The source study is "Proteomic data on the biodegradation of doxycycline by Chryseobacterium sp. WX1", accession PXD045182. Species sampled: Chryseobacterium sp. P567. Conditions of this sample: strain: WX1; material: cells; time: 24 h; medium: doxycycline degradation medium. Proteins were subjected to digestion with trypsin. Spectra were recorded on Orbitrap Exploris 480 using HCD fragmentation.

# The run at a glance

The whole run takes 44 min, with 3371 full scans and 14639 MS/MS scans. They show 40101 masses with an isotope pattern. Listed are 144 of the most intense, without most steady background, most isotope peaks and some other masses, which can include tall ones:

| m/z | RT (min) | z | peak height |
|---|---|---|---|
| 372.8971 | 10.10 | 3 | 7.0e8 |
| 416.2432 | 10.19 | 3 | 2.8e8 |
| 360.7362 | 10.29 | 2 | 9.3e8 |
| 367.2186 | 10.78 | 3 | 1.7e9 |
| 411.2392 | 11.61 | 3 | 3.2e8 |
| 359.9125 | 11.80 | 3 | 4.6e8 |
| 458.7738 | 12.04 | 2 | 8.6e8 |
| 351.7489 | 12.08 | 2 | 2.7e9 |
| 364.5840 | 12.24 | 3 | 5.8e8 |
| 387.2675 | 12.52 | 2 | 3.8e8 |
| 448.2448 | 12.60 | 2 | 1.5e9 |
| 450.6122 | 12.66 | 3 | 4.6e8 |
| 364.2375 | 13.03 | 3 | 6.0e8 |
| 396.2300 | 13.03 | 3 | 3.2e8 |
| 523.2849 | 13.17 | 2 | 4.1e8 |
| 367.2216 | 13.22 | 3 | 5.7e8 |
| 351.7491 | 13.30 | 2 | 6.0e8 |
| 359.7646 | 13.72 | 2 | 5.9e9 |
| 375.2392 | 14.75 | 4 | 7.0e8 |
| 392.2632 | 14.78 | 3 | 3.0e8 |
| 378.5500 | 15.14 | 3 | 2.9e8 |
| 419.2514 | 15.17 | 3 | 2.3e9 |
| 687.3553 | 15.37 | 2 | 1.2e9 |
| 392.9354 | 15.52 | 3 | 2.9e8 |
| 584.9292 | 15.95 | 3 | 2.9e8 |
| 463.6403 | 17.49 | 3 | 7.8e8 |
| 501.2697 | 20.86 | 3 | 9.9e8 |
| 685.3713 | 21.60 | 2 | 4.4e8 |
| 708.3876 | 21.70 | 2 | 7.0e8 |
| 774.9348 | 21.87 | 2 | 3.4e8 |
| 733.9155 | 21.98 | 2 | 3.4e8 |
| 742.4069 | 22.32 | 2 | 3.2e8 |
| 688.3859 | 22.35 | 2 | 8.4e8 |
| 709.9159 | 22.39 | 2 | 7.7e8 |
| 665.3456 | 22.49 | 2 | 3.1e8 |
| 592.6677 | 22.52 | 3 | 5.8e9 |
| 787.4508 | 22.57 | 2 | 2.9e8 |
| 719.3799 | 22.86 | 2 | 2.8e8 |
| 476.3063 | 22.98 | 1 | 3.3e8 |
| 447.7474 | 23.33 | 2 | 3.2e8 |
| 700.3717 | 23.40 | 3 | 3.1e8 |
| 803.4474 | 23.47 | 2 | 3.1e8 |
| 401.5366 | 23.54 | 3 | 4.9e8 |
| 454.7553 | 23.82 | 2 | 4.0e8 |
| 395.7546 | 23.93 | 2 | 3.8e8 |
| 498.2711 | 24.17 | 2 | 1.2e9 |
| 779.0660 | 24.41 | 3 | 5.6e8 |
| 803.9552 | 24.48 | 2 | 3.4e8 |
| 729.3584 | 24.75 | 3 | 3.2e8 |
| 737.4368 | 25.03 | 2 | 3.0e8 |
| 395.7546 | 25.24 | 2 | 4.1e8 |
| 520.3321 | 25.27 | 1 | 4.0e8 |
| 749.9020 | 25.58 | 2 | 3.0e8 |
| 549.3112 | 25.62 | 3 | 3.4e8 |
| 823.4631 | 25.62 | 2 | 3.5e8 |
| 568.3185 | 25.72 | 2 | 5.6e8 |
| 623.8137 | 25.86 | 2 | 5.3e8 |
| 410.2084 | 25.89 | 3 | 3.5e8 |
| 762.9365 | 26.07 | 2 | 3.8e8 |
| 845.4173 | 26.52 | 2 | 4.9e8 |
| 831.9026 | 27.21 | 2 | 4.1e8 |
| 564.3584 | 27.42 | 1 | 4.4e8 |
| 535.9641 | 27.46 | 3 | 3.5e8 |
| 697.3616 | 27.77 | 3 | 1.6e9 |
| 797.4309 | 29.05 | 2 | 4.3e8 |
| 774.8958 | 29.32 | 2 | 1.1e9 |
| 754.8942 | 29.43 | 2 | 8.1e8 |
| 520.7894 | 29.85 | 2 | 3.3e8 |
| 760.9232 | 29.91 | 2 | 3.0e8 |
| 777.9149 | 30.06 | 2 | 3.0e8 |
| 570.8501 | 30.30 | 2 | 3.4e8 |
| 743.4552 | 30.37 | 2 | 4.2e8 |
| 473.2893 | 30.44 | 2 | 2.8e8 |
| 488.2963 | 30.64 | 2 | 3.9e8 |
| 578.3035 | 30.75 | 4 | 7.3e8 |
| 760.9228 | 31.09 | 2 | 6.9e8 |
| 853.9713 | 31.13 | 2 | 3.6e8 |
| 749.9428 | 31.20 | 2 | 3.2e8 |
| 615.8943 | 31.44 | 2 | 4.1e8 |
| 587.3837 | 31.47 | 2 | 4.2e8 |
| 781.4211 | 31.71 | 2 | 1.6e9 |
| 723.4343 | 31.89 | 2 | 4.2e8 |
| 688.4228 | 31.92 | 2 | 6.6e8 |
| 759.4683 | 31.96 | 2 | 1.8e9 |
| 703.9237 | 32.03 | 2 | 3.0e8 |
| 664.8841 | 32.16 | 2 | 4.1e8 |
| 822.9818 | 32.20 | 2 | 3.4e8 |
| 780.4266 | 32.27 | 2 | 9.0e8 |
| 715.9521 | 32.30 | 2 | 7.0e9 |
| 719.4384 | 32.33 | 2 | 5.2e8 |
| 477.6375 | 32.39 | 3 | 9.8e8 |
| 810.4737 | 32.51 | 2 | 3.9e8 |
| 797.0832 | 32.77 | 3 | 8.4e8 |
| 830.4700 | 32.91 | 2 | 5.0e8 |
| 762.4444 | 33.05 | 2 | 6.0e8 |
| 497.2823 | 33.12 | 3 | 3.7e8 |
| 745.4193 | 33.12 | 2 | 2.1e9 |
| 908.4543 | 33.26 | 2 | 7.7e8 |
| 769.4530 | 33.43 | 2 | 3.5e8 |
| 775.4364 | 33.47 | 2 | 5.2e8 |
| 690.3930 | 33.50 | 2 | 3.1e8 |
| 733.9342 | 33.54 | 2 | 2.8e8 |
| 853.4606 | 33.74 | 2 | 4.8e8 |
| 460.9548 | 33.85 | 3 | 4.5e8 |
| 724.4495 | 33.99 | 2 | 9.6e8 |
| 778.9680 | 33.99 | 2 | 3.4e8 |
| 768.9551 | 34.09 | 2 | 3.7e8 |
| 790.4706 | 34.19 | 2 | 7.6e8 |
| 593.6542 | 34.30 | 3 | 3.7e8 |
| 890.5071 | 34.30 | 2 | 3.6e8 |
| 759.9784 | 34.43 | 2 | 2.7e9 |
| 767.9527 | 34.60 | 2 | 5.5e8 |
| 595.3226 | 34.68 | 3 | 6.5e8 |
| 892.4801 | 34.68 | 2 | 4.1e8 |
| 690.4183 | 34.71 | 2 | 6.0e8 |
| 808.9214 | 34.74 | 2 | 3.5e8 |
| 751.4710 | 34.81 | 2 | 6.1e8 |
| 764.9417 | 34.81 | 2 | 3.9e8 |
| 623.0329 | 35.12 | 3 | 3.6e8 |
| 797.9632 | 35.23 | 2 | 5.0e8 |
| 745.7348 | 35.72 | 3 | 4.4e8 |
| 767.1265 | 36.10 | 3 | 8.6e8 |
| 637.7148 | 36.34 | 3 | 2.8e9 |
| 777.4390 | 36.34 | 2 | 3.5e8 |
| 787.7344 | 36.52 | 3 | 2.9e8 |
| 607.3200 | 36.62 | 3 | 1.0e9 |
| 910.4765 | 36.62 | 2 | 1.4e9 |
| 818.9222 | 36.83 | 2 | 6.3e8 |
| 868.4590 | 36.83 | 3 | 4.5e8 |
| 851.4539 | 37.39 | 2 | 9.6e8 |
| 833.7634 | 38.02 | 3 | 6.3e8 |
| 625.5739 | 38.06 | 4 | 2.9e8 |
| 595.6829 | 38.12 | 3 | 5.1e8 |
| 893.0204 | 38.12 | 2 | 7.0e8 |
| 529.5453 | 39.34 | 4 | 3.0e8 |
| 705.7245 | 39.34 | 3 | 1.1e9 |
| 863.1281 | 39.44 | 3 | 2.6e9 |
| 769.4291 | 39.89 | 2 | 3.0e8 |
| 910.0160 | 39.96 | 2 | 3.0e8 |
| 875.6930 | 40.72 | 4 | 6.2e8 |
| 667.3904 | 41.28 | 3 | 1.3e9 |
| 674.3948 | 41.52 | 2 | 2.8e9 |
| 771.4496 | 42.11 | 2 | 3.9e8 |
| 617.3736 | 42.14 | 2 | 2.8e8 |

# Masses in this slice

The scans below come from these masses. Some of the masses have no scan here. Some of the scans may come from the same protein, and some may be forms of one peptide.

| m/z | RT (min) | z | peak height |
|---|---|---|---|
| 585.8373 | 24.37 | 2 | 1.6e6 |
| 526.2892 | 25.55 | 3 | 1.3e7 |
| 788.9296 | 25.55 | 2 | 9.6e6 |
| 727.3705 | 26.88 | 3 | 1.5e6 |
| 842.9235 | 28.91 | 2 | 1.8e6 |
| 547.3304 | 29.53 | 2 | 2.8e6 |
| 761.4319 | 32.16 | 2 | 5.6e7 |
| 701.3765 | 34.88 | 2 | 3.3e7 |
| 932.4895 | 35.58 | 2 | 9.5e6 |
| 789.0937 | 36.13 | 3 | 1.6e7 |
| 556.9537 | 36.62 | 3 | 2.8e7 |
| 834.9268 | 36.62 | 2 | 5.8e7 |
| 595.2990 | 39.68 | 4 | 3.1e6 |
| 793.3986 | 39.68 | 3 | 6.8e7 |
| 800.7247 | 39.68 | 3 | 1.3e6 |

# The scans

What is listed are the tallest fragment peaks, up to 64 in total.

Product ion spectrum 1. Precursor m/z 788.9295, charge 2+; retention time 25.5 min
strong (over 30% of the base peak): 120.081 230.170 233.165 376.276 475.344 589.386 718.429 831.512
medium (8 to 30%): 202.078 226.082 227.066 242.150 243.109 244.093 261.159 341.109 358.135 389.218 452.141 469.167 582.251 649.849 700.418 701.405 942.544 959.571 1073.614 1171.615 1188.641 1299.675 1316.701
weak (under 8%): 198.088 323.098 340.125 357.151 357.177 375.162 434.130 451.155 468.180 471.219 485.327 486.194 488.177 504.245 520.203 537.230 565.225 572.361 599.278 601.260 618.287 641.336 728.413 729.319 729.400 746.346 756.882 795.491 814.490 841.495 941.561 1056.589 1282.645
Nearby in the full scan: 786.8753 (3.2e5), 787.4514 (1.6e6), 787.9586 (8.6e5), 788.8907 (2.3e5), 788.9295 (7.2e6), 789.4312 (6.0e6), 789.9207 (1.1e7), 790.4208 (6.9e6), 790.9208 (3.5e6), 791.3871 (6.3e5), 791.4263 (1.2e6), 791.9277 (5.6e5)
Top candidate: FIQDNQLENVK[+229.1629] - almost certain, 99%
Source protein: Glucokinase (EU348_16205, A0A411DQJ4, Chryseobacterium indologenes)
Matched peaks: [(376.276, "y1"), (475.344, "y2"), (589.386, "y3"), (718.429, "y4"), (831.512, "y5"), (959.571, "y6"), (1073.614, "y7"), (1188.641, "y8"), (1316.701, "y9"), (261.159, "b2"), (389.218, "b3"), (504.245, "b4"), (618.287, "b5"), (746.346, "b6"), (572.361, "y3-NH3"), (700.418, "y4-H2O"), (701.405, "y4-NH3"), (814.490, "y5-NH3"), (941.561, "y6-H2O"), (942.544, "y6-NH3"), (1056.589, "y7-NH3"), (1171.615, "y8-NH3"), (1299.675, "y9-NH3"), (649.849, "y9-H2O(2+)"), (601.260, "b5-NH3"), (729.319, "b6-NH3"), (233.165, "a2"), (242.150, "internal IQ"), (243.109, "internal NQ"), (244.093, "internal QD"), (357.177, "internal IQD"), (358.135, "internal QDN"), (471.219, "internal IQDN"), (486.194, "internal QDNQ"), (120.081, "Imm-F"), (230.170, "intact tag")]

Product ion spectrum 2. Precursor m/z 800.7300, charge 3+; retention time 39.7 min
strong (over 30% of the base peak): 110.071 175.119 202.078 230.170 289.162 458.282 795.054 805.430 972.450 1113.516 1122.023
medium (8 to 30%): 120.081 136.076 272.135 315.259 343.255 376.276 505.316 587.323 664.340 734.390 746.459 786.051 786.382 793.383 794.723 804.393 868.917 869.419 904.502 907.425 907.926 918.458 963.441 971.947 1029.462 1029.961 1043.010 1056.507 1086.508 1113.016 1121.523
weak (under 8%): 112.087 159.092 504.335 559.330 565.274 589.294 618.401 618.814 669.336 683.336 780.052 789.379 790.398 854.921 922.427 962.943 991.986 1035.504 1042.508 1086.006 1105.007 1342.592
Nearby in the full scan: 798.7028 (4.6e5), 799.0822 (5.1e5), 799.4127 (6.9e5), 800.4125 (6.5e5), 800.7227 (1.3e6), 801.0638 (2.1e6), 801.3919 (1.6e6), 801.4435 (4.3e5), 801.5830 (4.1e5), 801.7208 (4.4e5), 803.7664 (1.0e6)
Top candidate: no reliable match

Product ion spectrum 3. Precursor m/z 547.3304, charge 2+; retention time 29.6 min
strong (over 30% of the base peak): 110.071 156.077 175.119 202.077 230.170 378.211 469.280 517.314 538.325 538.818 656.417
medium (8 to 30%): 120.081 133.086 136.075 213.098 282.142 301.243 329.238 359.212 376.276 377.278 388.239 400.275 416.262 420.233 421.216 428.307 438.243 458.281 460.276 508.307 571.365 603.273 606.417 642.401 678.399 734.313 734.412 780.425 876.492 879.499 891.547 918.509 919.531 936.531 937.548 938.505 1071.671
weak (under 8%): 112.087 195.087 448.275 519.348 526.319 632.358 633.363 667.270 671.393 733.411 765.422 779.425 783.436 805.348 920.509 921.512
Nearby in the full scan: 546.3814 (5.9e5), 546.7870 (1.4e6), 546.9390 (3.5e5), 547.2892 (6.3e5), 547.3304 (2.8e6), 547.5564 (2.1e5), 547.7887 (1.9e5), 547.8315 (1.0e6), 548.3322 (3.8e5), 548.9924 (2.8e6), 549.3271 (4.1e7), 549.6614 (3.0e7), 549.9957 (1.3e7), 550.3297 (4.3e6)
Top candidate: unknown

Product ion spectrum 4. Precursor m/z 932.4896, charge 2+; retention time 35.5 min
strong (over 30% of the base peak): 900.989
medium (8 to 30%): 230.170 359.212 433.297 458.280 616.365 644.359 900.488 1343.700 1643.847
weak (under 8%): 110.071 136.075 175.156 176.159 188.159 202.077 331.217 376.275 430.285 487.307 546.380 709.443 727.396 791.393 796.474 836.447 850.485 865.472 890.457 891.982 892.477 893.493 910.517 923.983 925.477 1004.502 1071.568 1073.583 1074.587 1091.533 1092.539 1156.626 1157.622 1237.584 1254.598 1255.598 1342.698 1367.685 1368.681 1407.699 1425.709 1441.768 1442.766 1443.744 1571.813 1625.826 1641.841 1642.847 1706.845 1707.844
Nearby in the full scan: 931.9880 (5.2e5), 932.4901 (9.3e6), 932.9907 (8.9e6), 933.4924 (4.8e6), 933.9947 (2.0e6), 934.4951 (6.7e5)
Top candidate: [+229.1629]-EVWM[+15.9949]YNSYLGK[+229.1629] - almost certain, 99%
Source protein: DNA starvation/stationary phase protection protein (EG352_17110, A0A1Z3W7A2, Chryseobacterium indologenes)
Matched peaks: [(376.275, "y1"), (433.297, "y2"), (546.380, "y3"), (709.443, "y4"), (796.474, "y5"), (910.517, "y6"), (1073.583, "y7"), (359.212, "b1"), (458.280, "b2"), (644.359, "b3"), (791.393, "b4"), (893.493, "y6-NH3"), (1342.698, "y9-CH4SO"), (1441.768, "y10-CH4SO"), (727.396, "b4-CH4SO"), (890.457, "b5-CH4SO"), (1004.502, "b6-CH4SO"), (1091.533, "b7-CH4SO"), (1254.598, "b8-CH4SO"), (1367.685, "b9-CH4SO"), (331.217, "a1"), (430.285, "a2"), (616.365, "a3"), (900.488, "parent-CH4SO(2+)"), (923.983, "parent-NH3(2+)"), (136.075, "Imm-Y"), (230.170, "intact tag"), (1074.587, "y7 iso1"), (1092.539, "b7-CH4SO iso1")]

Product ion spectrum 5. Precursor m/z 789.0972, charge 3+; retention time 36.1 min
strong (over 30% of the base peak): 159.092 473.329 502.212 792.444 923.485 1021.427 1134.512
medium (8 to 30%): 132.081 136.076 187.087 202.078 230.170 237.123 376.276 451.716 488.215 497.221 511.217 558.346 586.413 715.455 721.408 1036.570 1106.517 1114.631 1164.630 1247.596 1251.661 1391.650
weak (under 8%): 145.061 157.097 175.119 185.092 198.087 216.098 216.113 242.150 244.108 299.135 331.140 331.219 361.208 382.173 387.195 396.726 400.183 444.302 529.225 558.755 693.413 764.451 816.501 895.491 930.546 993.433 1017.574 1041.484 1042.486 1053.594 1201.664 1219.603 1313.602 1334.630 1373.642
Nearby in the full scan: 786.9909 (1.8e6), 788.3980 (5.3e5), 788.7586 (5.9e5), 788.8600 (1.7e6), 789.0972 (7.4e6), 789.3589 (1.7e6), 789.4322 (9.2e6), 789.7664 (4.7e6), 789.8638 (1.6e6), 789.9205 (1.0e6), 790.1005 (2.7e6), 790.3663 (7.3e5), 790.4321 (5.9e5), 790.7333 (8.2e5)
Top candidate: [+229.1629]-TLNYAMLQSPSNTELPK[+229.1629] - almost certain, 99%
Source protein: a variant or close relative of Copper oxidase (EG352_18640, A0AAD0YY35, Chryseobacterium indologenes)
Matched peaks: [(376.276, "y1"), (473.329, "y2"), (586.413, "y3"), (715.455, "y4"), (816.501, "y5"), (930.546, "y6"), (1017.574, "y7"), (1114.631, "y8"), (1201.664, "y9"), (331.219, "b1"), (444.302, "b2"), (558.346, "b3"), (721.408, "b4"), (792.444, "b5"), (923.485, "b6"), (1036.570, "b7"), (1164.630, "b8"), (1251.661, "b9"), (693.413, "a4"), (764.451, "a5"), (895.491, "a6"), (157.097, "internal SP-CO"), (185.092, "internal SP"), (198.087, "internal QS-H2O"), (216.098, "internal QS"), (242.150, "internal LQ"), (299.135, "internal PSN"), (400.183, "internal QSPS"), (529.225, "internal PSNTE"), (136.076, "Imm-Y"), (230.170, "intact tag")]

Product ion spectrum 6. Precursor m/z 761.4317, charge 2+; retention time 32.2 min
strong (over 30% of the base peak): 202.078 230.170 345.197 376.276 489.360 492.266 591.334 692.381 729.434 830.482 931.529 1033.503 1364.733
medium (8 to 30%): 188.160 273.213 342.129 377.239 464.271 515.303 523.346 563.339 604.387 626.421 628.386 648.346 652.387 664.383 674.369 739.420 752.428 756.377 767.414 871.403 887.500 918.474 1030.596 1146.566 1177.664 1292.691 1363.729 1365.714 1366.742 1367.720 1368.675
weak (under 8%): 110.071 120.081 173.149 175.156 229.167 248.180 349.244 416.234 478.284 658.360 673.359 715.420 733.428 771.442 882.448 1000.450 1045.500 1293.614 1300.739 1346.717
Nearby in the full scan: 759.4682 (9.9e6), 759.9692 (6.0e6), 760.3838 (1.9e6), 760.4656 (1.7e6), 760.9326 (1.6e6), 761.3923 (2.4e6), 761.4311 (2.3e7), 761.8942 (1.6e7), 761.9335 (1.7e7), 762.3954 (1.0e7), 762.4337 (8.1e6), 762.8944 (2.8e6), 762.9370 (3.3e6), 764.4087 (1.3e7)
Top candidate: [+229.1629]-DFVTPEDIK[+229.1629] - almost certain, 99%
Source protein: MoxR family ATPase (EU348_11940, A0A411DNA2, Chryseobacterium indologenes)
Matched peaks: [(376.276, "y1"), (489.360, "y2"), (604.387, "y3"), (733.428, "y4"), (830.482, "y5"), (931.529, "y6"), (1030.596, "y7"), (1177.664, "y8"), (345.197, "b1"), (492.266, "b2"), (591.334, "b3"), (692.381, "b4"), (918.474, "b6"), (1033.503, "b7"), (715.420, "y4-H2O"), (674.369, "b4-H2O"), (464.271, "a2"), (563.339, "a3"), (664.383, "a4"), (752.428, "parent-H2O(2+)"), (342.129, "internal PED"), (120.081, "Imm-F"), (230.170, "intact tag")]

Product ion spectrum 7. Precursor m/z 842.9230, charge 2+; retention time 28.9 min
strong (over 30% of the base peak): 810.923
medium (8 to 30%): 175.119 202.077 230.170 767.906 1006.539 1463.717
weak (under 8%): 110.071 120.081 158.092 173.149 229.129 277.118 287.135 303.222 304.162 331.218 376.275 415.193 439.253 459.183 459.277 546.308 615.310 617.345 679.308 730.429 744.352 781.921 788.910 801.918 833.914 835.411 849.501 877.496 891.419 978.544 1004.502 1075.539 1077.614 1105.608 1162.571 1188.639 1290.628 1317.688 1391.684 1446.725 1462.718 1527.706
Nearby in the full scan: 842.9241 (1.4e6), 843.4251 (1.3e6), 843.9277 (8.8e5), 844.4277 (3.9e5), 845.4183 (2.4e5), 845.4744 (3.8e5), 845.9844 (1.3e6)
Top candidate: [+229.1629]-TQSALFEVM[+15.9949]EER - almost certain, 99%
Source protein: MoxR family ATPase (EU348_11940, A0A411DNA2, Chryseobacterium indologenes)
Matched peaks: [(175.119, "y1"), (304.162, "y2"), (679.308, "y5"), (331.218, "b1"), (459.277, "b2"), (546.308, "b3"), (617.345, "b4"), (730.429, "b5"), (877.496, "b6"), (1006.539, "b7"), (1105.608, "b8"), (158.092, "y1-NH3"), (287.135, "y2-NH3"), (415.193, "y3-H2O"), (615.310, "y5-CH4SO"), (744.352, "y6-CH4SO"), (891.419, "y7-CH4SO"), (1004.502, "y8-CH4SO"), (1075.539, "y9-CH4SO"), (1162.571, "y10-CH4SO"), (1290.628, "y11-CH4SO"), (1188.639, "b9-CH4SO"), (1317.688, "b10-CH4SO"), (1446.725, "b11-CH4SO"), (303.222, "a1"), (849.501, "a6"), (978.544, "a7"), (1077.614, "a8"), (810.923, "parent-CH4SO(2+)"), (833.914, "parent-H2O(2+)"), (120.081, "Imm-F"), (230.170, "intact tag")]

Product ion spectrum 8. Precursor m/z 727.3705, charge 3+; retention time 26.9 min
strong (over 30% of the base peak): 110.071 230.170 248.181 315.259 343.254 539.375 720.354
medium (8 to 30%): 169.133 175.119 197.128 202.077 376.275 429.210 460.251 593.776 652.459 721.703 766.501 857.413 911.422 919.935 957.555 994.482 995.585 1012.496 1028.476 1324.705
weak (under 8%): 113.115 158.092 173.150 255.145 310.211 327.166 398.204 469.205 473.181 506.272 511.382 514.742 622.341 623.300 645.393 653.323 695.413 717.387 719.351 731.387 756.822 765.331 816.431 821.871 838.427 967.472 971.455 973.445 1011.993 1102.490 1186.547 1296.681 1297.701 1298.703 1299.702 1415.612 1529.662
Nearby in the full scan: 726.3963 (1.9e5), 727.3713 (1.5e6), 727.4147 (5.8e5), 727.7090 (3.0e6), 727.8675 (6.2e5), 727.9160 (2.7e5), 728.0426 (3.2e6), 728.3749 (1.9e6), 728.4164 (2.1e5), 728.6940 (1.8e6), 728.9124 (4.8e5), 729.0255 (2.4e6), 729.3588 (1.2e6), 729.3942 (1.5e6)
Top candidate: [+229.1629]-YLRPFATEGGHSEFSPR - more likely than not, 70%
Source protein: Glucokinase (EU348_16205, A0A411DQJ4, Chryseobacterium indologenes), if the peptide is right
Matched peaks: [(175.119, "y1"), (506.272, "y4"), (973.445, "y9"), (1102.490, "y10"), (158.092, "y1-NH3"), (255.145, "y2-NH3"), (645.393, "b3-NH3"), (994.482, "b16-H2O(2+)"), (721.703, "parent-NH3(3+)"), (110.071, "Imm-H"), (230.170, "intact tag")]

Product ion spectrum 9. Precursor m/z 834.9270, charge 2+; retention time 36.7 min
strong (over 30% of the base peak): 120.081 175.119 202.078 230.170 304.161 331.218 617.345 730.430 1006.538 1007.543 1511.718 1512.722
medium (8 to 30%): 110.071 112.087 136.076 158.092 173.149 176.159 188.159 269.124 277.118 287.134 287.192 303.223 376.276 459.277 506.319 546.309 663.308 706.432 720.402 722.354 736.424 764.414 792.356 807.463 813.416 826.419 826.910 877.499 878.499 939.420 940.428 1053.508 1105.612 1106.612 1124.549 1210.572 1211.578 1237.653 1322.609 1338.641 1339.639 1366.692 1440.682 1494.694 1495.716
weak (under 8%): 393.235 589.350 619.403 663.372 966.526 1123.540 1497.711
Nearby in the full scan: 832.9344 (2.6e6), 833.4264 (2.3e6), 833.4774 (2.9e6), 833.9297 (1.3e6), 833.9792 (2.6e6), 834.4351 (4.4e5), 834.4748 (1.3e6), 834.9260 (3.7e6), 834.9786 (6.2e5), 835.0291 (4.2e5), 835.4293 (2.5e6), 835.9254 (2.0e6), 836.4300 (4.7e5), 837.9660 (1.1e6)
Relative to scan 7, this peptide measures about 15.99 Da lighter. The peaks in common include scan 7's b3, b4, b5, b6, b7, b8, y1 and y2. Shifted by that mass: that scan's y5 to 663.308.
Top candidate: [+229.1629]-TQSALFEVMEER - almost certain, 99%
Source protein: MoxR family ATPase (EU348_11940, A0A411DNA2, Chryseobacterium indologenes)
Matched peaks: [(175.119, "y1"), (304.161, "y2"), (663.308, "y5"), (792.356, "y6"), (939.420, "y7"), (1123.540, "y9"), (1210.572, "y10"), (1338.641, "y11"), (331.218, "b1"), (459.277, "b2"), (546.309, "b3"), (617.345, "b4"), (730.430, "b5"), (877.499, "b6"), (1006.538, "b7"), (1105.612, "b8"), (158.092, "y1-NH3"), (287.134, "y2-NH3"), (303.223, "a1"), (589.350, "a4"), (826.419, "parent-NH3(2+)"), (112.087, "Imm-R-NH3"), (120.081, "Imm-F"), (230.170, "intact tag"), (878.499, "b6 iso1")]

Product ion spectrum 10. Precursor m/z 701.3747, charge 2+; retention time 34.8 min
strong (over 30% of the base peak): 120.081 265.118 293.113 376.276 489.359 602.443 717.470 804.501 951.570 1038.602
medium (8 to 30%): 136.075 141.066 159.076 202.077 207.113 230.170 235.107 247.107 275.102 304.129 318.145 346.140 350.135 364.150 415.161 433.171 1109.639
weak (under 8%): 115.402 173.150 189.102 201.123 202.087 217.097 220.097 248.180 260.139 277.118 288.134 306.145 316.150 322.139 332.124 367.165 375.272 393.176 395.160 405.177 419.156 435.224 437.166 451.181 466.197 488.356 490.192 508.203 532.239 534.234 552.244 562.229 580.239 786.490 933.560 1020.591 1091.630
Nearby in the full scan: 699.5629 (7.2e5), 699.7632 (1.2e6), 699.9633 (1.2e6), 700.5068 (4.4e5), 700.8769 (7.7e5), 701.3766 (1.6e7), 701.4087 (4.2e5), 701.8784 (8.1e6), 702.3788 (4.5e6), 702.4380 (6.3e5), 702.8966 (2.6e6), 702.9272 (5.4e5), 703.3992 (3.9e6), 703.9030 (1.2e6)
Top candidate: EYASFSDILK[+229.1629] - almost certain, 99%
Source protein: Glucokinase (EU348_16205, A0A411DQJ4, Chryseobacterium indologenes)
Matched peaks: [(376.276, "y1"), (489.359, "y2"), (602.443, "y3"), (717.470, "y4"), (804.501, "y5"), (951.570, "y6"), (1038.602, "y7"), (1109.639, "y8"), (293.113, "b2"), (364.150, "b3"), (451.181, "b4"), (786.490, "y5-H2O"), (933.560, "y6-H2O"), (1020.591, "y7-H2O"), (1091.630, "y8-H2O"), (275.102, "b2-H2O"), (346.140, "b3-H2O"), (433.171, "b4-H2O"), (580.239, "b5-H2O"), (265.118, "a2"), (141.066, "internal AS-H2O"), (159.076, "internal AS"), (207.113, "internal YA-CO"), (235.107, "internal YA"), (288.134, "internal ASF-H2O"), (304.129, "internal YAS-H2O"), (306.145, "internal ASF"), (316.150, "internal SDI"), (322.139, "internal YAS"), (332.124, "internal FSD-H2O"), (350.135, "internal FSD"), (393.176, "internal ASFS"), (437.166, "internal SFSD"), (120.081, "Imm-F"), (136.075, "Imm-Y"), (230.170, "intact tag")]

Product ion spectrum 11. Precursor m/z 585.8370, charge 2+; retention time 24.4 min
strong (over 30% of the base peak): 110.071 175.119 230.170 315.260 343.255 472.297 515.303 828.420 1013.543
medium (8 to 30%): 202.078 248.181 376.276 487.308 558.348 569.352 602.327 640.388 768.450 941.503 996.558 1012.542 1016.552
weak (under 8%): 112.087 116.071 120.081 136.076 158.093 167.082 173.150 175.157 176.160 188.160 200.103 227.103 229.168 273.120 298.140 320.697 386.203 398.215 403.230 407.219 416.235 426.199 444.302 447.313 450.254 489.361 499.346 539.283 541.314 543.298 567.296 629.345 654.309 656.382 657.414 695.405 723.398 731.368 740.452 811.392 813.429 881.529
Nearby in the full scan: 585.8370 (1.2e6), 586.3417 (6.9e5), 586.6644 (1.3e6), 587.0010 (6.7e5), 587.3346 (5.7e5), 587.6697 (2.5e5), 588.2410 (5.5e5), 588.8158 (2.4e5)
Top candidate: [+229.1629]-LPEAQLDR - almost certain, 99%
Source protein: MoxR family ATPase (EU348_11940, A0A411DNA2, Chryseobacterium indologenes)
Matched peaks: [(175.119, "y1"), (403.230, "y3"), (602.327, "y5"), (731.368, "y6"), (828.420, "y7"), (343.255, "b1"), (569.352, "b3"), (640.388, "b4"), (768.450, "b5"), (881.529, "b6"), (996.558, "b7"), (158.093, "y1-NH3"), (273.120, "y2-NH3"), (386.203, "y3-NH3"), (811.392, "y7-NH3"), (315.260, "a1"), (740.452, "a5"), (298.140, "internal PEA"), (426.199, "internal PEAQ"), (539.283, "internal PEAQL"), (654.309, "internal PEAQLD"), (112.087, "Imm-R-NH3"), (230.170, "intact tag")]

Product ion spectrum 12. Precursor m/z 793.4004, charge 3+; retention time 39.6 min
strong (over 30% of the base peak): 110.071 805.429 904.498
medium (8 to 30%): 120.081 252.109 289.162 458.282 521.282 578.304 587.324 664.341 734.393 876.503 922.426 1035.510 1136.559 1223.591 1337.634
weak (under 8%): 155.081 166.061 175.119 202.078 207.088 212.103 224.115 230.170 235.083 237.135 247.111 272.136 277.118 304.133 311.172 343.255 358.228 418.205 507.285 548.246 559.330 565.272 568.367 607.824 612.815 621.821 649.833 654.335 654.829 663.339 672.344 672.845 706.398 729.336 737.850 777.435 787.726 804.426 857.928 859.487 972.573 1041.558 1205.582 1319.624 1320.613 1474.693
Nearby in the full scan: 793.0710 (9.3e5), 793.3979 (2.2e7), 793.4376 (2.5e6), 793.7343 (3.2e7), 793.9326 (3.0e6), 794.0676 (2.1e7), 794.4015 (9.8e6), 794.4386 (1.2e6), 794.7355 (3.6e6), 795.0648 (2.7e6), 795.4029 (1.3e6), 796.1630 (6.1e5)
Top candidate: [+229.1629]-LDEFAVHNSTLEEVFENR - almost certain, 99%
Source protein: DNA-directed RNA polymerase subunit omega (EG352_14050, A0A1Z3W5T2, Chryseobacterium indologenes)
Matched peaks: [(175.119, "y1"), (289.162, "y2"), (418.205, "y3"), (565.272, "y4"), (664.341, "y5"), (922.426, "y7"), (1035.510, "y8"), (1136.559, "y9"), (1223.591, "y10"), (1337.634, "y11"), (1474.693, "y12"), (737.850, "y12(2+)"), (343.255, "b1"), (458.282, "b2"), (587.324, "b3"), (734.393, "b4"), (805.429, "b5"), (904.498, "b6"), (1041.558, "b7"), (521.282, "b7(2+)"), (578.304, "b8(2+)"), (621.821, "b9(2+)"), (672.344, "b10(2+)"), (857.928, "b13(2+)"), (272.136, "y2-NH3"), (548.246, "y4-NH3"), (1205.582, "y10-H2O"), (1319.624, "y11-H2O"), (1320.613, "y11-NH3"), (729.336, "y12-NH3(2+)"), (612.815, "b9-H2O(2+)"), (663.339, "b10-H2O(2+)"), (559.330, "a3"), (706.398, "a4"), (777.435, "a5"), (876.503, "a6"), (787.726, "parent-NH3(3+)"), (224.115, "internal HN-CO"), (237.135, "internal VH"), (252.109, "internal HN"), (277.118, "internal EF"), (110.071, "Imm-H"), (120.081, "Imm-F"), (230.170, "intact tag"), (672.845, "b10(2+) iso1")]

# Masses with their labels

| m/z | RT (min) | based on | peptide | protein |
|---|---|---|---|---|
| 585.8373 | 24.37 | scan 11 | [+229.1629]-LPEAQLDR | MoxR family ATPase (A0A411DNA2) |
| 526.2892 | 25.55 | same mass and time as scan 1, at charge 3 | FIQDNQLENVK[+229.1629] | Glucokinase (A0A411DQJ4) |
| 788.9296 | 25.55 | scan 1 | FIQDNQLENVK[+229.1629] | Glucokinase (A0A411DQJ4) |
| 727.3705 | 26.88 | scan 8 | [+229.1629]-YLRPFATEGGHSEFSPR (uncertain) | Glucokinase (A0A411DQJ4), if the peptide is right |
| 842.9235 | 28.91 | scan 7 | [+229.1629]-TQSALFEVM[+15.9949]EER | MoxR family ATPase (A0A411DNA2) |
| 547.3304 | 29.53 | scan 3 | unassigned | - |
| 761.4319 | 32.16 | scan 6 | [+229.1629]-DFVTPEDIK[+229.1629] | MoxR family ATPase (A0A411DNA2) |
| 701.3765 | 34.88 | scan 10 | EYASFSDILK[+229.1629] | Glucokinase (A0A411DQJ4) |
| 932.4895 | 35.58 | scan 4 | [+229.1629]-EVWM[+15.9949]YNSYLGK[+229.1629] | DNA starvation/stationary phase protection protein (A0A1Z3W7A2) |
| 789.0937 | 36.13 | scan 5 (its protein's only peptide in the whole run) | [+229.1629]-TLNYAMLQSPSNTELPK[+229.1629] | a variant or close relative of Copper oxidase (A0AAD0YY35) (rests on one peptide) |
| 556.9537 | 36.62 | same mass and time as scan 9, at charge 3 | [+229.1629]-TQSALFEVMEER | MoxR family ATPase (A0A411DNA2) |
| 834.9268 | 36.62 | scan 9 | [+229.1629]-TQSALFEVMEER | MoxR family ATPase (A0A411DNA2) |
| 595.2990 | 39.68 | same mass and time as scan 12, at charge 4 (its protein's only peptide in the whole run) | [+229.1629]-LDEFAVHNSTLEEVFENR | DNA-directed RNA polymerase subunit omega (A0A1Z3W5T2) (rests on one peptide) |
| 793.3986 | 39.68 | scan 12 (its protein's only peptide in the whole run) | [+229.1629]-LDEFAVHNSTLEEVFENR | DNA-directed RNA polymerase subunit omega (A0A1Z3W5T2) (rests on one peptide) |
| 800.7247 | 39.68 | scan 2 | unassigned | - |

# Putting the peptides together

- Scans 1 and 10: 2 peptides of Glucokinase (EU348_16205, A0A411DQJ4, Chryseobacterium indologenes). These scans cover residues 58-67 and 69-79 of its 349 residues. Scan 8 may belong here too.
- Scans 6, 7, 9 and 11: 3 peptides of MoxR family ATPase (EU348_11940, A0A411DNA2, Chryseobacterium indologenes). These scans cover residues 144-155, 187-194 and 296-304 of its 343 residues.